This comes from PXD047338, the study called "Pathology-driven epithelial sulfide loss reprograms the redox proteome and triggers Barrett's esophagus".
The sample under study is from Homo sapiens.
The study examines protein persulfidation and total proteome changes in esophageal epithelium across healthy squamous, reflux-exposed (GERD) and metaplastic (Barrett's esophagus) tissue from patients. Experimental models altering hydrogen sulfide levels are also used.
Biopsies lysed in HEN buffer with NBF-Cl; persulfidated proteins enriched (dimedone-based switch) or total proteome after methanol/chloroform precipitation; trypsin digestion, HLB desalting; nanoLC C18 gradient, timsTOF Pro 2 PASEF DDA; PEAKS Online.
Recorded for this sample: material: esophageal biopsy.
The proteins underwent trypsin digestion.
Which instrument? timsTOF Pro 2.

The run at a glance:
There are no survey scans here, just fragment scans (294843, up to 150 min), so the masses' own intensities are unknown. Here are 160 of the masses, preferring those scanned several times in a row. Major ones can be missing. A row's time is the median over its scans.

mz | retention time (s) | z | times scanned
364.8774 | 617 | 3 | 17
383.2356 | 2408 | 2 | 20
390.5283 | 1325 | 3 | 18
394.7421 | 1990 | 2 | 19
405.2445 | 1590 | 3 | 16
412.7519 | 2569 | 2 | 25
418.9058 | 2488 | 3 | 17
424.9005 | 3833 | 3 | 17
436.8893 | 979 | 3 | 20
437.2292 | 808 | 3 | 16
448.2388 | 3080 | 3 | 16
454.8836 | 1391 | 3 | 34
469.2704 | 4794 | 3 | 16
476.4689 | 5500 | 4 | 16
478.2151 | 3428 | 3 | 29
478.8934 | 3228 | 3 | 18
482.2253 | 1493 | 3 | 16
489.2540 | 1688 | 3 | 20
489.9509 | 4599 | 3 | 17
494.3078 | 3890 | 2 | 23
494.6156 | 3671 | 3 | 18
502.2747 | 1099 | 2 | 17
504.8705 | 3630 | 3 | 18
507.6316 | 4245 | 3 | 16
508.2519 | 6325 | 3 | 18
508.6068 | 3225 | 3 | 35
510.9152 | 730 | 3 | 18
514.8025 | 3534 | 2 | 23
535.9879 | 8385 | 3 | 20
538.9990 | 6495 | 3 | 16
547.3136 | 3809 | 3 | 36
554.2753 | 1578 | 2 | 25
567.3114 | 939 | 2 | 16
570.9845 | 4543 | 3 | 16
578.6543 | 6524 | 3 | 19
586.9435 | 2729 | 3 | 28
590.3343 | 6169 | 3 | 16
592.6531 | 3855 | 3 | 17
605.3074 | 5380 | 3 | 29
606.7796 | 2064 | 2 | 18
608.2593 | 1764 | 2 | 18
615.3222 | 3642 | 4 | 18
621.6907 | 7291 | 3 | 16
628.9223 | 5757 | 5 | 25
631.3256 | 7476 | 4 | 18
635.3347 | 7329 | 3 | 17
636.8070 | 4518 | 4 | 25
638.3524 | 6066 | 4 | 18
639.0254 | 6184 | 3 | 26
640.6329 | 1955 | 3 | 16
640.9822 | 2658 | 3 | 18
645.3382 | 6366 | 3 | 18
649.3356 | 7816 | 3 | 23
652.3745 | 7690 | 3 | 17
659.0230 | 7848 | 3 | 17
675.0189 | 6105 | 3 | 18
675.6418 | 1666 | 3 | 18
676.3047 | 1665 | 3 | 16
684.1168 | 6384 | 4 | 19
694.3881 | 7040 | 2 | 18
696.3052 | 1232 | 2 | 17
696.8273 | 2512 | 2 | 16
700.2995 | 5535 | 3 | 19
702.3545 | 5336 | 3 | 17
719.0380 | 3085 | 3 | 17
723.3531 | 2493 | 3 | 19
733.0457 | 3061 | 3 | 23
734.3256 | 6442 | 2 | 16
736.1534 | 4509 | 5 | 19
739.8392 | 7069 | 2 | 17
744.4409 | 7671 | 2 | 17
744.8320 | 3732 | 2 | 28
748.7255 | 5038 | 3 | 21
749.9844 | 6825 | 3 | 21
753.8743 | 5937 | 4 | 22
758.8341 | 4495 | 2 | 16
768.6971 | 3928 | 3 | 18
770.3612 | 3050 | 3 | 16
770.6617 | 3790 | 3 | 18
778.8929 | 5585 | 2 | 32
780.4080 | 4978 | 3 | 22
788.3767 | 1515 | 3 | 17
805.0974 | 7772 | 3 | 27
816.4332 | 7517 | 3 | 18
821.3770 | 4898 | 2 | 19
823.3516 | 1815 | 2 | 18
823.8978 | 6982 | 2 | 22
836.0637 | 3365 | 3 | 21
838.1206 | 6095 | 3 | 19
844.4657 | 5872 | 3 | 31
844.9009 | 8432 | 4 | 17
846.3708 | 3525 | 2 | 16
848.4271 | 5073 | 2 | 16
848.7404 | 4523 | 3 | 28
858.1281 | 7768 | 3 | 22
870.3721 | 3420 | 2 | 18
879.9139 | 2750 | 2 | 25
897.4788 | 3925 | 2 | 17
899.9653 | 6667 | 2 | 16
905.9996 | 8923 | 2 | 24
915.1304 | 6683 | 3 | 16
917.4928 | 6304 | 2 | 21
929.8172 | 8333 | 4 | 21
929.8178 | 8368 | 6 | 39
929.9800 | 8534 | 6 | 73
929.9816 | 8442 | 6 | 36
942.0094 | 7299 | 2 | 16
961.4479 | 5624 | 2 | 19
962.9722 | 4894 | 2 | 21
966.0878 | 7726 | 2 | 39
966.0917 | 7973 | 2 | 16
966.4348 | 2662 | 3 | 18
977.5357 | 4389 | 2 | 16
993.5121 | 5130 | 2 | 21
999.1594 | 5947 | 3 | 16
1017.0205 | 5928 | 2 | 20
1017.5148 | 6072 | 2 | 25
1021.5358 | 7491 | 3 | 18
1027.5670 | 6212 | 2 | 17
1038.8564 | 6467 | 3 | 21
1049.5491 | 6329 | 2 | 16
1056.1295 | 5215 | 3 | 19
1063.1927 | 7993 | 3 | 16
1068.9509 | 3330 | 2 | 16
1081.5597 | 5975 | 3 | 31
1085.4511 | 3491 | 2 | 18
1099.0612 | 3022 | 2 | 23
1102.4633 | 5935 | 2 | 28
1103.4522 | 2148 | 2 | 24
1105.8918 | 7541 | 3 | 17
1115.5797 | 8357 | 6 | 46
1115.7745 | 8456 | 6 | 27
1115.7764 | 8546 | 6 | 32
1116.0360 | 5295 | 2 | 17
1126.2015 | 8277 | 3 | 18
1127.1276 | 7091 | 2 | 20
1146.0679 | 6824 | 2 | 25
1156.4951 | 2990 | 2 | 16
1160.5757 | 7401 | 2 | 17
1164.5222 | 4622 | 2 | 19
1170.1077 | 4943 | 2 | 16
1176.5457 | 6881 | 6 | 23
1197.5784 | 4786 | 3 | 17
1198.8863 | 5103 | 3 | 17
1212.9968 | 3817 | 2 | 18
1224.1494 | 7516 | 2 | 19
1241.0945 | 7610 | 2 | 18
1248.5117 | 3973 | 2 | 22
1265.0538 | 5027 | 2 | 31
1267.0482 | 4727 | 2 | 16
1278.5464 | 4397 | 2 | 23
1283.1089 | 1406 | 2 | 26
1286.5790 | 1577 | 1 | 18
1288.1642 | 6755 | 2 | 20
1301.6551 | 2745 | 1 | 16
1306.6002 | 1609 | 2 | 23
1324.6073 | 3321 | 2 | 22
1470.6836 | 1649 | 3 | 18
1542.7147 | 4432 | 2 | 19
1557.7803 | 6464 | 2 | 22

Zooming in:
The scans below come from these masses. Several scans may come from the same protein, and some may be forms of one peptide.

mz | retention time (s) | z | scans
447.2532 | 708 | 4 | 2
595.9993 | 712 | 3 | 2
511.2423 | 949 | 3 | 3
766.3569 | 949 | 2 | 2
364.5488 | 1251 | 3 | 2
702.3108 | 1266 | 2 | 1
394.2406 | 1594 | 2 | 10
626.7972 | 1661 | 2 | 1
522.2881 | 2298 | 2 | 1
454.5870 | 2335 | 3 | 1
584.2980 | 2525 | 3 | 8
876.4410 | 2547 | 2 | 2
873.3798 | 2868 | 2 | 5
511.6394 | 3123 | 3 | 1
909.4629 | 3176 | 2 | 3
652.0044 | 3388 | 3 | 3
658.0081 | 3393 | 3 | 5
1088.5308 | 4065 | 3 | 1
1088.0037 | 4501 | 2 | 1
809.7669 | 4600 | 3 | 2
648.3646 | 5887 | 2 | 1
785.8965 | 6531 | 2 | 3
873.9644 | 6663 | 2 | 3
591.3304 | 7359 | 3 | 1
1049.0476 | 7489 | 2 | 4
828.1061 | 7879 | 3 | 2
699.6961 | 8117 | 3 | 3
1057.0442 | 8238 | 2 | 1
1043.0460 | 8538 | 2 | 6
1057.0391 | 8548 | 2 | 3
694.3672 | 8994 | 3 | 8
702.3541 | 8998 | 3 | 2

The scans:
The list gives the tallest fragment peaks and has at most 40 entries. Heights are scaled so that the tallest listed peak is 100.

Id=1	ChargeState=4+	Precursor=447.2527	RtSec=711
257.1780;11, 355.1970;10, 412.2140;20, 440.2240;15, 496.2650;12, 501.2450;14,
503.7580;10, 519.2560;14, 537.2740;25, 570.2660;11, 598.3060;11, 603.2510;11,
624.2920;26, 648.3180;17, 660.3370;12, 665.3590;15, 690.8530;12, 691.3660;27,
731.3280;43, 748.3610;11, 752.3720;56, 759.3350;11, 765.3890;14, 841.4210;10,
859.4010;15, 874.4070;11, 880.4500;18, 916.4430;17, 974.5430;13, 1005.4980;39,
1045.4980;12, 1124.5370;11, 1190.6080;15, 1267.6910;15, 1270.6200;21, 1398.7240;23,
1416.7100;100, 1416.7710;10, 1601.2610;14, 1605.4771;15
Putative peptide: IKKPEGKPDQKFDQK, highly likely, 90%
Annotation:
355.1970	int. KPE
519.2560	y4-H2O+
537.2740	y4+
660.3370	y11++
665.3590	y5+
1005.4980	y8+
1190.6080	y10+
1398.7240	y12-H2O+
1416.7100	y12+

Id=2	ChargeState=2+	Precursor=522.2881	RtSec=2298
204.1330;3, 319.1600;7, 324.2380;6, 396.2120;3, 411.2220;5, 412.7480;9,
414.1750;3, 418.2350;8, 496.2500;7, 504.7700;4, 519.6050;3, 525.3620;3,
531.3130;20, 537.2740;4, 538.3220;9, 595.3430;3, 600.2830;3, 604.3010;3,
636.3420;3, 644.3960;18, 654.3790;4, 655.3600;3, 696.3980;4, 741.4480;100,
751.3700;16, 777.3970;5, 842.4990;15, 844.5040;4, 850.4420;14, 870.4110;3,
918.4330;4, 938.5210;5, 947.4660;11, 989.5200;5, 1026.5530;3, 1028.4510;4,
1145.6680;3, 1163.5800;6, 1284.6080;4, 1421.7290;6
Putative peptide: SNTPILVDGK, almost certain, 99%
Annotation:
204.1330	y2+
319.1600	y3+
412.7480	y8-H2O++
531.3130	y5+
538.3220	int. PILVD
595.3430	int. PILVDG
644.3960	y6+
741.4480	y7+
842.4990	y8+
938.5210	y9-H2O+

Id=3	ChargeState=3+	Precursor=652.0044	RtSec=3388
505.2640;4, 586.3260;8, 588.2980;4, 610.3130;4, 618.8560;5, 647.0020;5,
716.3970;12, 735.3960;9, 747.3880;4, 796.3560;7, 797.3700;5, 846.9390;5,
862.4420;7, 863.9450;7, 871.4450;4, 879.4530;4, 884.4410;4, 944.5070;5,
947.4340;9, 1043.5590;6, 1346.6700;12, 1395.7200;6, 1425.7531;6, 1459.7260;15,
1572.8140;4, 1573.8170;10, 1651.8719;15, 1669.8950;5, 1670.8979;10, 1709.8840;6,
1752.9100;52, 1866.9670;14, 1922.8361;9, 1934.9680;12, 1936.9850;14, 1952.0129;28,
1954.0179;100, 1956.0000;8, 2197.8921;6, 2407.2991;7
Putative peptide: SNT[-18.0106]PILVDGKDVM[+15.9949]PEVNK, about even, 50%; S[-18.0106]NTPILVDGKDVM[+15.9949]PEVNK, less likely, 35%
Annotation under the best match:
586.3260	y5+
862.4420	b9-NH3+
879.4530	b9+
947.4340	y8+
1346.6700	y12+
1459.7260	y13+
1572.8140	y14+
1651.8719	y15-H2O+
1669.8950	y15+
1752.9100	y16+
1866.9670	y17+

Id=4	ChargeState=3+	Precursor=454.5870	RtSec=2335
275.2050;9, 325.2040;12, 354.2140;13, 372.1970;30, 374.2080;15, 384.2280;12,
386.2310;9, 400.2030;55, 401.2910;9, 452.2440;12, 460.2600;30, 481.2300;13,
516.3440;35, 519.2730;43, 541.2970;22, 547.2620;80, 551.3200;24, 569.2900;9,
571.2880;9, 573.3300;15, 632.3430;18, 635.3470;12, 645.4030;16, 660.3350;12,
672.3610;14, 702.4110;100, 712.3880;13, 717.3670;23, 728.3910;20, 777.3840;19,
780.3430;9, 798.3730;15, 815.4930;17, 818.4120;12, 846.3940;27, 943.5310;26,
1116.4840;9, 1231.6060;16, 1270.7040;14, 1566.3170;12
Putative peptide: RNEFLGELQKK, almost certain, 99%
Annotation:
275.2050	y2+
372.1970	a3+
386.2310	y3-NH3+
516.3440	y4+
547.2620	b4+
632.3430	a5+
645.4030	y5+
660.3350	b5+
702.4110	y6+
717.3670	b6+
815.4930	y7+
818.4120	a7+
846.3940	b7+

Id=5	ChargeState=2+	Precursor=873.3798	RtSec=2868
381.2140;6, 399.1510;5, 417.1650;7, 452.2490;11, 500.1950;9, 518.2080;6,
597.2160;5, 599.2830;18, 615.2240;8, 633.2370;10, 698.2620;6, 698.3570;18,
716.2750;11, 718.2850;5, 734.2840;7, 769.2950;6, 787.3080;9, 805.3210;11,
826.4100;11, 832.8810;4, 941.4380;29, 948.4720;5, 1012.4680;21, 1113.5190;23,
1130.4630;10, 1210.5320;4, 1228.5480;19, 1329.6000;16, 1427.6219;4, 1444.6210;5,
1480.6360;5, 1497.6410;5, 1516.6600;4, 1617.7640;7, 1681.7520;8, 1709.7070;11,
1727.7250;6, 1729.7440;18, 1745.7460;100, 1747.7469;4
Putative peptide: ETADTDTADQVM[+15.9949]ASFK, almost certain, 99%
Annotation:
381.2140	y3+
399.1510	b4-H2O+
417.1650	b4+
452.2490	y4+
500.1950	b5-H2O+
518.2080	b5+
599.2830	y5+
615.2240	b6-H2O+
633.2370	b6+
698.3570	y6+
716.2750	b7-H2O+
734.2840	b7+
787.3080	b8-H2O+
805.3210	b8+
826.4100	y7+
941.4380	y8+
948.4720	y9-CH4SO+
1012.4680	y9+
1113.5190	y10+
1130.4630	b11-NH3+
1210.5320	y11-H2O+
1228.5480	y11+
1329.6000	y12+
1444.6210	y13+
1497.6410	y14-H2O+
1745.7460	precursor+

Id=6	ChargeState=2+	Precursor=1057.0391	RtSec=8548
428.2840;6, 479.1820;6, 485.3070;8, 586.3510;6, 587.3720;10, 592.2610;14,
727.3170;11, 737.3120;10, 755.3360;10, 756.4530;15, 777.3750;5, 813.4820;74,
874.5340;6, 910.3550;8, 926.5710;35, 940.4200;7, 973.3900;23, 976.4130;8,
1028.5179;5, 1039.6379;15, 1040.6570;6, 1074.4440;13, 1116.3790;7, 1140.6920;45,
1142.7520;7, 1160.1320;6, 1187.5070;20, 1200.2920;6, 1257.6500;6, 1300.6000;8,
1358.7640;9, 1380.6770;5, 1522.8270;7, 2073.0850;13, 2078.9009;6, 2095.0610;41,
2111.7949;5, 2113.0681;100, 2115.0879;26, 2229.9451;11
Putative peptide: ISFDEYW[+31.9898]TLIGGITGPIAK, highly likely, 90%
Annotation:
428.2840	y4+
485.3070	y5+
586.3510	y6+
592.2610	b5+
737.3120	b6-H2O+
755.3360	b6+
756.4530	y8+
813.4820	y9+
926.5710	y10+
973.3900	b7+
1039.6379	y11+
1074.4440	b8+
1140.6920	y12+
1187.5070	b9+
1300.6000	b10+
1358.7640	y13+
2113.0681	precursor+

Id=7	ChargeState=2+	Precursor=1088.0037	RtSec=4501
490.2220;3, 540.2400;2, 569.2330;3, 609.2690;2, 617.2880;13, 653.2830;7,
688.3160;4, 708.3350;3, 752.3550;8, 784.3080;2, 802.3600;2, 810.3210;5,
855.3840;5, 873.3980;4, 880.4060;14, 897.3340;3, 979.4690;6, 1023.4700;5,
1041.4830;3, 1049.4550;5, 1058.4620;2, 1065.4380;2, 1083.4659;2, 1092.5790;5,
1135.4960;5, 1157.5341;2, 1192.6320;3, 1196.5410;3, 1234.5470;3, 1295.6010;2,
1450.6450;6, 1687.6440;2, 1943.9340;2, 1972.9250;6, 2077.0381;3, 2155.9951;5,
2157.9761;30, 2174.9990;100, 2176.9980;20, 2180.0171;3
Putative peptide: TTYSDNQSSVLVQVYEGER, highly likely, 90%
Annotation:
490.2220	y4+
653.2830	y5+
752.3550	y6+
810.3210	b7+
880.4060	y7+
979.4690	y8+
1065.4380	b10-H2O+
1083.4659	b10+
1092.5790	y9+
1196.5410	b11+
1295.6010	b12+
1972.9250	y17+
2174.9990	precursor+

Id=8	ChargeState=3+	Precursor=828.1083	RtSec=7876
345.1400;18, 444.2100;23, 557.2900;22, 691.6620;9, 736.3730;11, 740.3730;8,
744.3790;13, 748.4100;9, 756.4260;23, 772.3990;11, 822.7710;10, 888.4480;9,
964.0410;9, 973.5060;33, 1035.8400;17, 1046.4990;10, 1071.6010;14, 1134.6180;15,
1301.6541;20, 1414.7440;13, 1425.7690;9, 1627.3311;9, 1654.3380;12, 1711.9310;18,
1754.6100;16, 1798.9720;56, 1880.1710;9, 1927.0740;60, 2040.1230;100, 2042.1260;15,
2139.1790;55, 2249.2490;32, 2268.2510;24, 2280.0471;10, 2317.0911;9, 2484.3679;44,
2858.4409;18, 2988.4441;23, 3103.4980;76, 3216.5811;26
Putative peptide: no confident match

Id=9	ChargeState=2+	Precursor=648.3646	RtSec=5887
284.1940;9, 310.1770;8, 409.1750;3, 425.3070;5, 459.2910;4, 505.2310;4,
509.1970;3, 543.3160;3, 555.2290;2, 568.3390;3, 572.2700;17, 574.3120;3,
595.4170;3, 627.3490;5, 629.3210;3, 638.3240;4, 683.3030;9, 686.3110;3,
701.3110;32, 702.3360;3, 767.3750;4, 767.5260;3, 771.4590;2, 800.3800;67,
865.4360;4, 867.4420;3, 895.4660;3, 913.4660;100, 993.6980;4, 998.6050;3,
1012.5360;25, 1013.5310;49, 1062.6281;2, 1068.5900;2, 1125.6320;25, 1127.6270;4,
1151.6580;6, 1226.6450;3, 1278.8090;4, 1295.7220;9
Putative peptide: AVIVLVEN[+0.9840]FYK, highly likely, 95%
Annotation:
284.1940	b3+
310.1770	y2+
572.2700	y4+
595.4170	b6+
683.3030	y5-H2O+
701.3110	y5+
800.3800	y6+
895.4660	y7-H2O+
913.4660	y7+
1012.5360	y8+
1125.6320	y9+
1295.7220	precursor+

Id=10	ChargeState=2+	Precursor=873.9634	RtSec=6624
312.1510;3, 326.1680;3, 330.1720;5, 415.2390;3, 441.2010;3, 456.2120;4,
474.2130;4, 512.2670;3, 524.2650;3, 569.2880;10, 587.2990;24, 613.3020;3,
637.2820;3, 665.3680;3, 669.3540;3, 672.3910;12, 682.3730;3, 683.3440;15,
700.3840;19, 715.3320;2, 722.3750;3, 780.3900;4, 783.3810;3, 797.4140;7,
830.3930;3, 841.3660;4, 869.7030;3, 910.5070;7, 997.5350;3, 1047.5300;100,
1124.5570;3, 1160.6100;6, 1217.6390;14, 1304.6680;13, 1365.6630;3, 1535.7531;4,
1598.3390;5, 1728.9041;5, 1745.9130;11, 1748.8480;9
Putative peptide: LSEISGIPLDDIEFAK, highly likely, 90%
Annotation:
312.1510	b3-H2O+
326.1680	int. PLD
330.1720	b3+
512.2670	b5-H2O+
524.2650	y9++
569.2880	b6-H2O+
587.2990	b6+
672.3910	a7+
682.3730	b7-H2O+
700.3840	b7+
722.3750	y6+
910.5070	b9+
1047.5300	y9+
1160.6100	y10+
1217.6390	y11+
1304.6680	y12+

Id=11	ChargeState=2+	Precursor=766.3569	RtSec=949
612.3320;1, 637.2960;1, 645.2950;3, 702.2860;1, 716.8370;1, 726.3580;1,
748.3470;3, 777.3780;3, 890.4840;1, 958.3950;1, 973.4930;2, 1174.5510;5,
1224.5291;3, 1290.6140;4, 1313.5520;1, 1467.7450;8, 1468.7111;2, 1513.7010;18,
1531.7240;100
Putative peptide: ELN[+0.9840]HM[+15.9949]LSDTGNRK, more likely than not, 75%
Annotation:
645.2950	y11++
777.3780	y7+
890.4840	y8+
1174.5510	y10+
1531.7240	precursor+

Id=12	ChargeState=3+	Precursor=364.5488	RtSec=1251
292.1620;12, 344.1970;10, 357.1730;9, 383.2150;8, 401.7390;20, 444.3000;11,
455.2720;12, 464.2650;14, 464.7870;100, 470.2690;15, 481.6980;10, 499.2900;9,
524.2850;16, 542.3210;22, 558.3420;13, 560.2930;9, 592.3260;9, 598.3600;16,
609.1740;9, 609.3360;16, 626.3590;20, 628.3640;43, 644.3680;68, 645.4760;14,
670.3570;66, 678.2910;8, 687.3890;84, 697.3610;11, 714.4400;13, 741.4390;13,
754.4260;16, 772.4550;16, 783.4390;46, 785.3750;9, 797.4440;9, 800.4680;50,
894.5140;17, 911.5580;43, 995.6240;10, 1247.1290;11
Putative peptide: YKIENIRR, almost certain, 99%
Annotation:
292.1620	b2+
344.1970	y5++
357.1730	int. IEN
444.3000	y3+
464.7870	y7++
558.3420	y4+
670.3570	y5-NH3+
687.3890	y5+
783.4390	y6-NH3+
800.4680	y6+

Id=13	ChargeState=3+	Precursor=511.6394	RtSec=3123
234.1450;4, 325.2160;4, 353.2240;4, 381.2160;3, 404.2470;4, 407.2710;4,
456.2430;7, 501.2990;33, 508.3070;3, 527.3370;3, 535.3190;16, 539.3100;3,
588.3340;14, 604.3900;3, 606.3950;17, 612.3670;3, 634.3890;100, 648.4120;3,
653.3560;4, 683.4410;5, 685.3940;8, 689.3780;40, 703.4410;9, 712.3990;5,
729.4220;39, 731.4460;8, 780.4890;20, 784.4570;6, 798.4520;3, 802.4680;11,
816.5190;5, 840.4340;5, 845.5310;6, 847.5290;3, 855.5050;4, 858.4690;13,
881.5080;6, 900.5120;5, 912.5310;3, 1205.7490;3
Putative peptide: [-18.0106]-EVVKPVPITSPAVSK, more likely than not, 75%
Annotation:
234.1450	y2+
404.2470	y4+
501.2990	y5+
508.3070	int. PVPIT
535.3190	b5+
539.3100	y11-H2O++
588.3340	y6+
606.3950	a6+
612.3670	y12++
634.3890	b6+
685.3940	b14-NH3++
689.3780	y7+
703.4410	a7+
731.4460	b7+
784.4570	y8-H2O+
802.4680	y8+
881.5080	y9-H2O+

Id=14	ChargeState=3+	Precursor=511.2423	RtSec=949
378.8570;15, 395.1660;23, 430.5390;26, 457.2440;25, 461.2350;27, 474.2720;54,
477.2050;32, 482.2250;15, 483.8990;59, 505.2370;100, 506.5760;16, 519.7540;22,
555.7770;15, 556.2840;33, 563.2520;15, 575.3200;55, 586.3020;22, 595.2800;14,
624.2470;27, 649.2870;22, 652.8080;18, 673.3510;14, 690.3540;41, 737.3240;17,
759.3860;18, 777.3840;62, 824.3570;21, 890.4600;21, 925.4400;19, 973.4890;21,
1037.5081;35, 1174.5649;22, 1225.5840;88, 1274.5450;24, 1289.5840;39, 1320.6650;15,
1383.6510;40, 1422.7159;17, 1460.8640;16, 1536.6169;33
Putative peptide: ELN[+0.9840]HM[+15.9949]LSDTGNRK, highly likely, 90%
Annotation:
457.2440	y4-NH3+
474.2720	y4+
477.2050	b4-H2O+
505.2370	precursor-H2O+++
575.3200	y5+
624.2470	b5-H2O+
690.3540	y6+
737.3240	b6-H2O+
759.3860	y7-H2O+
777.3840	y7+
824.3570	b7-H2O+
890.4600	y8+
1037.5081	y9+
1174.5649	y10+
1225.5840	y11-CH4SO+
1289.5840	y11+

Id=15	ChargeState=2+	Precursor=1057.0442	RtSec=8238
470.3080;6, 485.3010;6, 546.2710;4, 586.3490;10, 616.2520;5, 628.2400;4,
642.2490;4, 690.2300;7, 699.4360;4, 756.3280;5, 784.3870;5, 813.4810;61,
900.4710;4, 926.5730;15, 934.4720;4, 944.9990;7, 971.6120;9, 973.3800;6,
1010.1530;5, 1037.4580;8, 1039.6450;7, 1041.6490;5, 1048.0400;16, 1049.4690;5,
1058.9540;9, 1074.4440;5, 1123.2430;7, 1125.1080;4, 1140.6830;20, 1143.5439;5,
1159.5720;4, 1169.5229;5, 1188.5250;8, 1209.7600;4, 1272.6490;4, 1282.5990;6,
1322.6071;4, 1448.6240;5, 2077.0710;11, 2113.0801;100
Putative peptide: ISFDEYW[+31.9898]TLIGGITGPIAK, less likely, 35%
Annotation:
485.3010	y5+
586.3490	y6+
699.4360	y7+
813.4810	y9+
926.5730	y10+
973.3800	b7+
1039.6450	y11+
1048.0400	precursor-H2O++
1074.4440	b8+
1140.6830	y12+
1169.5229	b9-H2O+
1282.5990	b10-H2O+
2113.0801	precursor+

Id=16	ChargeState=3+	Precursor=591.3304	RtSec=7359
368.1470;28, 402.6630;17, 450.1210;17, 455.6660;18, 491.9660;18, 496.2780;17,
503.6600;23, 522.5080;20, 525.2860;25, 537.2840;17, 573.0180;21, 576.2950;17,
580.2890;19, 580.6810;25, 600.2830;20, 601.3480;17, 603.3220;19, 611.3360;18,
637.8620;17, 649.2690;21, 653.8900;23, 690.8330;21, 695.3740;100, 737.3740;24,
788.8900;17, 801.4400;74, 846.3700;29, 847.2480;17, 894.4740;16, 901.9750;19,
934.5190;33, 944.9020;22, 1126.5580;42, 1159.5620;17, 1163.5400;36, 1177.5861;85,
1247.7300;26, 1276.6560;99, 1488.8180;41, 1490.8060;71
Relative to scan 9, the neutral mass is about 476.25 Da heavier. Moved by the same mass: that scan's y5+ to 1177.5861 (y9+ here), y6+ to 1276.6560 (y10+ here), y8+ to 1488.8180 (y12+ here).
Putative peptide: AVIVLVENFYKYVSK, highly likely, 90%
Annotation:
496.2780	y4+
580.2890	y9-H2O++
695.3740	y11++
801.4400	y13++
934.5190	y7+
1159.5620	y9-H2O+
1177.5861	y9+
1276.6560	y10+
1488.8180	y12+

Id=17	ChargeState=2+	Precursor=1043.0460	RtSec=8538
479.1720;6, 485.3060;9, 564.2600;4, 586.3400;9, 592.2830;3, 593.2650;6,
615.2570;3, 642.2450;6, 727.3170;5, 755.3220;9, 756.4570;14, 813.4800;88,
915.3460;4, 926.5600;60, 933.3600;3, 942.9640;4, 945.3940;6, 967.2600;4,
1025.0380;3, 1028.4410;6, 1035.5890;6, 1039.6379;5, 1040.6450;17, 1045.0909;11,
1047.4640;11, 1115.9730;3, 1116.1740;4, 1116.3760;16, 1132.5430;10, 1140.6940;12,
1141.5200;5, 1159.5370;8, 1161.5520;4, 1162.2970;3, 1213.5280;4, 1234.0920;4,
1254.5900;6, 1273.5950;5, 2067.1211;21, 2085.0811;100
Putative peptide: ISFDEYW[+3.9949]TLIGGITGPIAK, about even, 40%
Annotation:
479.1720	int. SFDE
485.3060	y5+
755.3220	b6+
756.4570	y8+
813.4800	y9+
926.5600	y10+
945.3940	b7+
1039.6379	y11+
1140.6940	y12+
1141.5200	b9-H2O+
1254.5900	b10-H2O+
2085.0811	precursor+

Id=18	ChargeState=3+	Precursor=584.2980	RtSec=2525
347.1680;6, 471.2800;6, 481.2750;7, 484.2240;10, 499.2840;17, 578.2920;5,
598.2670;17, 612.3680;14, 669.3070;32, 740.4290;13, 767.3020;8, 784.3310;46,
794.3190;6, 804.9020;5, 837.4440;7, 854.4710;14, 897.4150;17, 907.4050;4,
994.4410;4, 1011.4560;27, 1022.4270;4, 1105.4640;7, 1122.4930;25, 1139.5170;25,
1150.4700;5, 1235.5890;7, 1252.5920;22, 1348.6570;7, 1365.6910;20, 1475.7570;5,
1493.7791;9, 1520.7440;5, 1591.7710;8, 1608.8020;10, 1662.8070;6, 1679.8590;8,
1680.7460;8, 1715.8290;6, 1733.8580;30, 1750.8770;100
Putative peptide: AADKLIQNLDANHDGR, almost certain, 99%
Annotation:
347.1680	y3+
481.2750	b5-H2O+
484.2240	y4+
499.2840	b5+
578.2920	precursor-H2O+++
598.2670	y5+
612.3680	b6+
669.3070	y6+
740.4290	b7+
767.3020	y7-NH3+
784.3310	y7+
804.9020	y14++
837.4440	b8-NH3+
854.4710	b8+
897.4150	y8+
994.4410	y9-NH3+
1011.4560	y9+
1122.4930	y10-NH3+
1139.5170	y10+
1252.5920	y11+
1348.6570	y12-NH3+
1365.6910	y12+
1475.7570	y13-H2O+
1493.7791	y13+
1591.7710	y14-NH3+
1608.8020	y14+
1662.8070	y15-NH3+
1679.8590	y15+
1750.8770	precursor+

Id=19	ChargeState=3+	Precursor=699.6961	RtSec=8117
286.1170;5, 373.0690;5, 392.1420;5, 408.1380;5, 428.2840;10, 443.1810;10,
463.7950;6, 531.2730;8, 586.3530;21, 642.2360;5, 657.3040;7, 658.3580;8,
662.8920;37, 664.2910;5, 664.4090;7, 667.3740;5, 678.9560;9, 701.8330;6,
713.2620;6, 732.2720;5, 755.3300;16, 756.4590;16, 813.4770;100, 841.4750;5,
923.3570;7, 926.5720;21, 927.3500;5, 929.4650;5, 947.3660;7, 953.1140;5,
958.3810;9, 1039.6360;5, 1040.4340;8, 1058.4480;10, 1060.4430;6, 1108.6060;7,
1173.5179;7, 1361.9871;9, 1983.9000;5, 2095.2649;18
Putative peptide: ISFDEYW[+15.9949]TLIGGITGPIAK, about even, 40%
Annotation:
392.1420	int. FDE
408.1380	int. DEY
428.2840	y4+
463.7950	y10++
586.3530	y6+
662.8920	y13-H2O++
755.3300	b6+
756.4590	y8+
813.4770	y9+
926.5720	y10+
1039.6360	y11+
1040.4340	b8-H2O+
1058.4480	b8+

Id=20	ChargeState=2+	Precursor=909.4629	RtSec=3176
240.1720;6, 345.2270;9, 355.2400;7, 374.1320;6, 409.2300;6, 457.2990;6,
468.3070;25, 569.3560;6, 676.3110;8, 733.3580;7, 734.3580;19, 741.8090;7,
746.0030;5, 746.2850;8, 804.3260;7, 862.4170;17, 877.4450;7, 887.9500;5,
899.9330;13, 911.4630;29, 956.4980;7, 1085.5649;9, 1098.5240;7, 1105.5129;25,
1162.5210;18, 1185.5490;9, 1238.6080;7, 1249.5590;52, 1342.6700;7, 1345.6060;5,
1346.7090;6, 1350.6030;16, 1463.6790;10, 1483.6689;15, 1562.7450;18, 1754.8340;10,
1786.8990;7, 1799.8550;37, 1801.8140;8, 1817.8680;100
Putative peptide: AIAVLTSGGDAQGM[+15.9949]NAAVR, almost certain, 99%
Annotation:
345.2270	y3+
355.2400	b4+
569.3560	b6+
734.3580	y7+
862.4170	y8+
956.4980	b11+
1098.5240	y12-CH4SO+
1105.5129	y11+
1162.5210	y12+
1185.5490	y13-CH4SO+
1249.5590	y13+
1350.6030	y14+
1463.6790	y15+
1562.7450	y16+

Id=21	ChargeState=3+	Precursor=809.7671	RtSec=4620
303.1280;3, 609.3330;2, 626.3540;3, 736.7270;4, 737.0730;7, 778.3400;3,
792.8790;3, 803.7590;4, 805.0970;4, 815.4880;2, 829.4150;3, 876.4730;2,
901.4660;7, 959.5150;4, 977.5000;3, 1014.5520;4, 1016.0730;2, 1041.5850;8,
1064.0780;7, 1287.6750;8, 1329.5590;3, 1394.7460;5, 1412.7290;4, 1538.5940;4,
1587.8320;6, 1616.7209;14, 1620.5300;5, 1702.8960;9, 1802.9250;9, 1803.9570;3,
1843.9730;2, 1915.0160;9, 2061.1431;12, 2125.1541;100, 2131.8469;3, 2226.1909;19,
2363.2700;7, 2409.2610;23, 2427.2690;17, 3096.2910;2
Compared with scan 2, the neutral mass is about 1383.72 Da heavier. Shifted by that mass: scan 2's y2+ to 1587.8320 (y14+ here), y5+ to 1915.0160 (y17+ here), y7+ to 2125.1541 (y19+ here), y8+ to 2226.1909 (y20+ here).
Putative peptide: SNTPILVDGKDVM[+15.9949]PEVNKVLDK, almost certain, 99%
Annotation:
303.1280	b3+
609.3330	b6-NH3+
626.3540	b6+
803.7590	precursor-H2O+++
815.4880	y7+
901.4660	y16++
977.5000	b18++
1014.5520	y18++
1041.5850	y9+
1287.6750	y11+
1587.8320	y14+
1915.0160	y17+
2061.1431	y19-CH4SO+
2125.1541	y19+
2226.1909	y20+
2427.2690	precursor+

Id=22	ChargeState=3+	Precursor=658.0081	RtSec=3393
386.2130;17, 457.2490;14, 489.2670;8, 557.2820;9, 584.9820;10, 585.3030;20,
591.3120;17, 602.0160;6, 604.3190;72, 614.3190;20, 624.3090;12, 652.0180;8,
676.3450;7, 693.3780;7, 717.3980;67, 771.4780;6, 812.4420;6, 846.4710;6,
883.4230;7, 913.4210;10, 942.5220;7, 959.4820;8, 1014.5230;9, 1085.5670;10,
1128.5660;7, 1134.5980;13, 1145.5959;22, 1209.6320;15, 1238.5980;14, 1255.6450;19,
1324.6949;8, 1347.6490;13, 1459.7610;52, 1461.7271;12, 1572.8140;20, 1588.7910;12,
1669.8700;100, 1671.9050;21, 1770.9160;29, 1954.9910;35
Putative peptide: unidentified

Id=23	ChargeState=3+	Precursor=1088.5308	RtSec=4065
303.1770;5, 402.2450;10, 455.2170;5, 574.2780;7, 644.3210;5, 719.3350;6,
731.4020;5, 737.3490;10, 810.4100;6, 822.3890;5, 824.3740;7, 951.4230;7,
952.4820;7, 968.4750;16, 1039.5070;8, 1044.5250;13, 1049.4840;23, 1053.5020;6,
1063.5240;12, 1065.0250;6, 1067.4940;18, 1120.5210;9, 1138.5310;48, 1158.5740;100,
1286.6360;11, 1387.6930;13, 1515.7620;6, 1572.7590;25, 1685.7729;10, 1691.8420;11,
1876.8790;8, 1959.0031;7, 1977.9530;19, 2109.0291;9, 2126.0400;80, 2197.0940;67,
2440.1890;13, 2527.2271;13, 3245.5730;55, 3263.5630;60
Putative peptide: ISNSATYSGSVAPANSALGQTQPSDQDTLVQR, highly likely, 90%
Annotation:
303.1770	y2+
402.2450	y3+
455.2170	b5-H2O+
574.2780	b6+
719.3350	b7-H2O+
731.4020	y6+
737.3490	b7+
824.3740	b8+
951.4230	b10-NH3+
1039.5070	a11+
1049.4840	b11-H2O+
1063.5240	y20++
1067.4940	b11+
1120.5210	b12-H2O+
1138.5310	b12+
1158.5740	y10+
1286.6360	y11+
1387.6930	y12+
1515.7620	y13+
1572.7590	y14+
1691.8420	b18+
1876.8790	b20+
1977.9530	b21+
2109.0291	y20-NH3+
2126.0400	y20+
2197.0940	y21+
2440.1890	y24+
2527.2271	y25+
3263.5630	precursor+

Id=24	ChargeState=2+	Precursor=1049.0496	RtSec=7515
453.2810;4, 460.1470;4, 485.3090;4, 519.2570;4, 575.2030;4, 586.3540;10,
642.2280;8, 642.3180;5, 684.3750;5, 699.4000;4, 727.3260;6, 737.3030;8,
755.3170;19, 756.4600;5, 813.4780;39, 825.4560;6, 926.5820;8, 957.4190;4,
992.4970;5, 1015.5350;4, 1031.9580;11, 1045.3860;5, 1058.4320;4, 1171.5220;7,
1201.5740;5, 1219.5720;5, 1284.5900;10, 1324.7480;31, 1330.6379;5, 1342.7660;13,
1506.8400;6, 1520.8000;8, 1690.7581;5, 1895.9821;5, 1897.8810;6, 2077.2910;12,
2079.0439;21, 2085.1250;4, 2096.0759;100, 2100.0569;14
Putative peptide: ISFDEYW[+15.9949]TLIGGITGPIAK, about even, 40%
Annotation:
485.3090	y5+
586.3540	y6+
727.3260	a6+
737.3030	b6-H2O+
755.3170	b6+
756.4600	y8+
813.4780	y9+
926.5820	y10+
992.4970	y18++
1058.4320	b8+
1171.5220	b9+
1284.5900	b10+
1324.7480	y13-H2O+
1342.7660	y13+

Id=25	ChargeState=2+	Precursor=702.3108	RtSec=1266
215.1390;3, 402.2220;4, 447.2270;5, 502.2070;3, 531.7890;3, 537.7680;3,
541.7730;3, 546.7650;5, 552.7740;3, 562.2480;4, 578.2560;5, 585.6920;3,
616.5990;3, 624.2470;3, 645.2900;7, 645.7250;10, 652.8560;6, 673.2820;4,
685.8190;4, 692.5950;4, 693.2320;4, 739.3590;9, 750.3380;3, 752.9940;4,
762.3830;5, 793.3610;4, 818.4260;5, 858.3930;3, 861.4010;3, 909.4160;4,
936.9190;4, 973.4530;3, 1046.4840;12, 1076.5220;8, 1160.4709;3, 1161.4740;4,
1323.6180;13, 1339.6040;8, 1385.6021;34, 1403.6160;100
Relative to scan 14, this peptide measures about 128.10 Da lighter. Shifted by that mass: that scan's y5+ to 447.2270 (y4+ here), y6+ to 562.2480 (y5+ here), y9+ to 909.4160 (y8+ here), y10+ to 1046.4840 (y9+ here), y11+ to 1161.4740 (y10+ here).
Putative peptide: ELN[+0.9840]HM[+15.9949]LSDTGNR, more likely than not, 75%
Annotation:
215.1390	a2+
447.2270	y4+
562.2480	y5+
578.2560	b5-CH4SO+
624.2470	b5-H2O+
762.3830	y7+
909.4160	y8+
1046.4840	y9+
1161.4740	y10+
1403.6160	precursor+

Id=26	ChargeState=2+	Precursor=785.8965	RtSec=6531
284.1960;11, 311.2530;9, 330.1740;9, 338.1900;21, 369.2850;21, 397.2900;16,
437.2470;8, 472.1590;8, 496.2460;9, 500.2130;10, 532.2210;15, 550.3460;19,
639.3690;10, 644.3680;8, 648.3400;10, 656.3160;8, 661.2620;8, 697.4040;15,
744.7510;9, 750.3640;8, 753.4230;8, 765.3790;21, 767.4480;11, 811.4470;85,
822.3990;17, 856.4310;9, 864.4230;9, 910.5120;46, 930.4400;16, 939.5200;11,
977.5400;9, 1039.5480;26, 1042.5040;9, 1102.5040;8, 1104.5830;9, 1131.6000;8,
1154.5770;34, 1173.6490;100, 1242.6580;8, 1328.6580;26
Putative peptide: [+42.0106]-SISSDEVNFLVYR, almost certain, 99%
Annotation:
437.2470	y3+
532.2210	b5+
656.3160	y11-NH3++
661.2620	b6+
697.4040	y5+
811.4470	y6+
910.5120	y7+
1039.5480	y8+
1154.5770	y9+
1328.6580	y11+

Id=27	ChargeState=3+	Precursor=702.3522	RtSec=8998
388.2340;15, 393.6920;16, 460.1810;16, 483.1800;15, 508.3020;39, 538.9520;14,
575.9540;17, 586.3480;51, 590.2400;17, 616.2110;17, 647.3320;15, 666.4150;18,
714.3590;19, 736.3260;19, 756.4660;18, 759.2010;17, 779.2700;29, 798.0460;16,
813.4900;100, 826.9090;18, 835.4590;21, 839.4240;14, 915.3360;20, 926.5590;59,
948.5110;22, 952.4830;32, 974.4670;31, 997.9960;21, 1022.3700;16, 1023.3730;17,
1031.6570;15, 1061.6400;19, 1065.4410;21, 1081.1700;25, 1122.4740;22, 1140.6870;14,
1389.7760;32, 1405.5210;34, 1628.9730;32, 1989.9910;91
Putative peptide: ISFDEYWTLIGGITGPIAK and an aluminium ion in place of three protons (+23.958 Da), position not fixed by the fragments, about even, 40%
Annotation:
586.3480	y6+
616.2110	b5+
756.4660	y8+
779.2700	b6+
813.4900	y9+
926.5590	y10+
1140.6870	y12+

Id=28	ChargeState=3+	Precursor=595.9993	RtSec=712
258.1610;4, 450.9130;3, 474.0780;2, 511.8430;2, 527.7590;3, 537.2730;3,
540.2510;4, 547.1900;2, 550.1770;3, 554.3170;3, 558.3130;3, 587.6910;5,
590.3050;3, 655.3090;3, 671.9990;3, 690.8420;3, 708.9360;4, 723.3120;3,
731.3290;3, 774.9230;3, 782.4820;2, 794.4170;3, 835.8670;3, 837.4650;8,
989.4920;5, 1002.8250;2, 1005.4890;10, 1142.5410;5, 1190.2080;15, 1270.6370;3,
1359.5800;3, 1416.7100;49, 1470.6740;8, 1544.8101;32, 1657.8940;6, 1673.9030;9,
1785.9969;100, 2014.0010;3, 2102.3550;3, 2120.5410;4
The same neutral mass as scan 1, in a different charge state and at about the same time. Recurring here: scan 1's y4+, y8+ and y12+.
Putative peptide: IKKPEGKPDQKFDQK, highly likely, 90%
Annotation:
537.2730	y4+
1005.4890	y8+
1416.7100	y12+
1544.8101	y13+
1785.9969	precursor+

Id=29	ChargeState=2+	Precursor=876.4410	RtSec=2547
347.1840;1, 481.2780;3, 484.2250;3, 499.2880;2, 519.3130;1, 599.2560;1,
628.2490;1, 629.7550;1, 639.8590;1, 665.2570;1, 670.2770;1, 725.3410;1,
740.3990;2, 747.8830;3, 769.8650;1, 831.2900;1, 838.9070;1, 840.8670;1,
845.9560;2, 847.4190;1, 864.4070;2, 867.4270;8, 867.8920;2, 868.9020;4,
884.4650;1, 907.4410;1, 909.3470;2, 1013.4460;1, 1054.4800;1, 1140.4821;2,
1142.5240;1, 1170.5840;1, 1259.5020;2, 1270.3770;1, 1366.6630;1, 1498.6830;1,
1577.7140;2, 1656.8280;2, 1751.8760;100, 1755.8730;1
Compared with scan 18, the neutral mass is about 1.00 Da heavier. Recurring here: that scan's b5+ and y4+. Shifted by that mass: scan 18's y5+ to 599.2560, y12+ to 1366.6630.
Putative peptide: AADKLIQNLDAN[+0.9840]HDGR, highly likely, 85%
Annotation:
481.2780	b5-H2O+
484.2250	y4+
499.2880	b5+
599.2560	y5+
670.2770	y6+
747.8830	y13++
867.4270	precursor-H2O++
1140.4821	y10+
1366.6630	y12+

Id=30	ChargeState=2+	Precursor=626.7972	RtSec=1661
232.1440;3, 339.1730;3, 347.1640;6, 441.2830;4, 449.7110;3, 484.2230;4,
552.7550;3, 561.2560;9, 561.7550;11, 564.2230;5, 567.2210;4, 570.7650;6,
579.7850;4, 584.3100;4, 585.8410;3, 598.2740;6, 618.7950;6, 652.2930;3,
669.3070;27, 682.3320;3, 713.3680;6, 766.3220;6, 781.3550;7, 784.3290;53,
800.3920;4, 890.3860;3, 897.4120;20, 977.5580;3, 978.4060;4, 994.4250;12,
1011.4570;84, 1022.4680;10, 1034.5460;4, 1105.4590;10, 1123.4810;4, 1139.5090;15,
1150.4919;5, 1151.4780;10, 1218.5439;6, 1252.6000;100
Against scan 18, the neutral mass is about 498.29 Da lighter. Shared peaks include scan 18's y3+, y4+, y5+, y6+, y7+, y8+, y9+ and y10+.
Putative peptide: IQNLDANHDGR, almost certain, 99%
Annotation:
232.1440	y2+
339.1730	b3-NH3+
347.1640	y3+
484.2230	y4+
561.2560	y10-H2O++
561.7550	y10-NH3++
584.3100	b5+
598.2740	y5+
669.3070	y6+
766.3220	y7-H2O+
784.3290	y7+
897.4120	y8+
994.4250	y9-NH3+
1011.4570	y9+
1139.5090	y10+
1252.6000	precursor+

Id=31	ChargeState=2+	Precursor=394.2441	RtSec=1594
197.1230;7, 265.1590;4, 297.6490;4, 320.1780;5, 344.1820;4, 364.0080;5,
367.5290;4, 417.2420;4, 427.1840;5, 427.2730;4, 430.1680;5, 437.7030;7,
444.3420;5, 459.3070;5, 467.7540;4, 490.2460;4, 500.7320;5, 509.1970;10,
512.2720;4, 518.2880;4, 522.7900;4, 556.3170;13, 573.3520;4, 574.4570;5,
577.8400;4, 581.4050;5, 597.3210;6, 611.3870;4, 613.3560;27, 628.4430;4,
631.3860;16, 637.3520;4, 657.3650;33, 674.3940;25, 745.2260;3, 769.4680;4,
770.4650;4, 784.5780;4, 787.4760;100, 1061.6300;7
Putative peptide: no peptide assigned

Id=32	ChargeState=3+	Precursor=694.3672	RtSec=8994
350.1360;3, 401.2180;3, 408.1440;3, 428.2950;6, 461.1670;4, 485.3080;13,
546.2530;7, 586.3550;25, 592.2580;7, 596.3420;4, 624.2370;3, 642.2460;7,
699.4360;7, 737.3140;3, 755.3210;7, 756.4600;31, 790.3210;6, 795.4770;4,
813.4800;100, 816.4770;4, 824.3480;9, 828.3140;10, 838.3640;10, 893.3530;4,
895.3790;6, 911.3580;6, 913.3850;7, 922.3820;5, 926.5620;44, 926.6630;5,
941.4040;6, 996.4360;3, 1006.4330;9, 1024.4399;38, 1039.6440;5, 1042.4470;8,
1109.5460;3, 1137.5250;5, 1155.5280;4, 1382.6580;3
Relative to scan 6, the neutral mass is about 31.98 Da lighter. The peaks in common include scan 6's b5+, b6+, y5+, y6+, y8+, y9+, y10+ and y11+. Moved by the same mass: that scan's b7+ to 941.4040, b8+ to 1042.4470, b9+ to 1155.5280.
Putative peptide: ISFDEYWTLIGGITGPIAK, almost certain, 99%
Annotation:
350.1360	int. SFD
401.2180	int. WTL
485.3080	y5+
586.3550	y6+
592.2580	b5+
699.4360	y7+
737.3140	b6-H2O+
755.3210	b6+
756.4600	y8+
795.4770	y9-H2O+
813.4800	y9+
926.5620	y10+
941.4040	b7+
1024.4399	b8-H2O+
1039.6440	y11+
1042.4470	b8+
1137.5250	b9-H2O+
1155.5280	b9+
1382.6580	b12+

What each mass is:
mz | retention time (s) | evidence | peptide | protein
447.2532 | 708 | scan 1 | IKKPEGKPDQKFDQK | MATR3
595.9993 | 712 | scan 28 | IKKPEGKPDQKFDQK | MATR3
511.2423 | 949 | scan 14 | ELN[+0.9840]HM[+15.9949]LSDTGNRK | S100A16
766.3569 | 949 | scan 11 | ELN[+0.9840]HM[+15.9949]LSDTGNRK (uncertain) | S100A16, if the peptide is right
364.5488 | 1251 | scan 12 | YKIENIRR | UCHL5
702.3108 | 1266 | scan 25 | ELN[+0.9840]HM[+15.9949]LSDTGNR (uncertain) | S100A16, if the peptide is right
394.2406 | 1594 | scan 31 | not assigned | -
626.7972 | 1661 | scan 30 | IQNLDANHDGR | S100A16
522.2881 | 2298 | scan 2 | SNTPILVDGK | GPI
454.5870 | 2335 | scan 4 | RNEFLGELQKK | SEPTIN11 (or a close relative)
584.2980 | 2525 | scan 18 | AADKLIQNLDANHDGR | S100A16
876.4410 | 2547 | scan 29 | AADKLIQNLDAN[+0.9840]HDGR | S100A16
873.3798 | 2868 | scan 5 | ETADTDTADQVM[+15.9949]ASFK | ACTN1
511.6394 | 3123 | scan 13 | [-18.0106]-EVVKPVPITSPAVSK (uncertain) | PDLIM5, if the peptide is right
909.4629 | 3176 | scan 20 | AIAVLTSGGDAQGM[+15.9949]NAAVR | PFKM
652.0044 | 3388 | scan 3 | SNT[-18.0106]PILVDGKDVM[+15.9949]PEVNK (site uncertain) | GPI
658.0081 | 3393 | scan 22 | not assigned | -
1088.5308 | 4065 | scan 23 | ISNSATYSGSVAPANSALGQTQPSDQDTLVQR | PDLIM5
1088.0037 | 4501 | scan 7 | TTYSDNQSSVLVQVYEGER | HSPA2
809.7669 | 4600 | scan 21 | SNTPILVDGKDVM[+15.9949]PEVNKVLDK | GPI
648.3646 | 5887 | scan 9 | AVIVLVEN[+0.9840]FYK | S100A16
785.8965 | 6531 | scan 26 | [+42.0106]-SISSDEVNFLVYR | TBL1XR1
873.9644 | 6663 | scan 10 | LSEISGIPLDDIEFAK | USP47
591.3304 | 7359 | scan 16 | AVIVLVENFYKYVSK | S100A16
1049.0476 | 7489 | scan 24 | ISFDEYW[+15.9949]TLIGGITGPIAK (only a guess) | S100A16, if the peptide is right
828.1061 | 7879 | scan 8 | not assigned | -
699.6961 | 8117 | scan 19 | ISFDEYW[+15.9949]TLIGGITGPIAK (only a guess) | S100A16, if the peptide is right
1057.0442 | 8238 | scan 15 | ISFDEYW[+31.9898]TLIGGITGPIAK (only a guess) | S100A16, if the peptide is right
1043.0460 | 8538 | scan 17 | ISFDEYW[+3.9949]TLIGGITGPIAK (only a guess) | S100A16, if the peptide is right
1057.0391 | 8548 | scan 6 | ISFDEYW[+31.9898]TLIGGITGPIAK | S100A16
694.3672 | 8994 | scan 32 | ISFDEYWTLIGGITGPIAK | S100A16
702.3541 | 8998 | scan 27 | ISFDEYWTLIGGITGPIAK + an aluminium ion in place of three protons (+23.958 Da) (site open) (only a guess) | S100A16, if the peptide is right

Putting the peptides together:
- Scans 2, 3 and 21: 3 peptides of Glucose-6-phosphate isomerase (GPI, P06744). These scans cover residues 107-128 of its 558 residues.
- Scans 6, 9, 14, 16, 18, 29, 30 and 32: 6 peptides of Protein S100-A16 (S100A16, Q96FQ6). These scans cover residues 11-25 and 45-92 of its 103 residues. Scans 11, 15, 17, 19, 24, 25 and 27 may belong here too.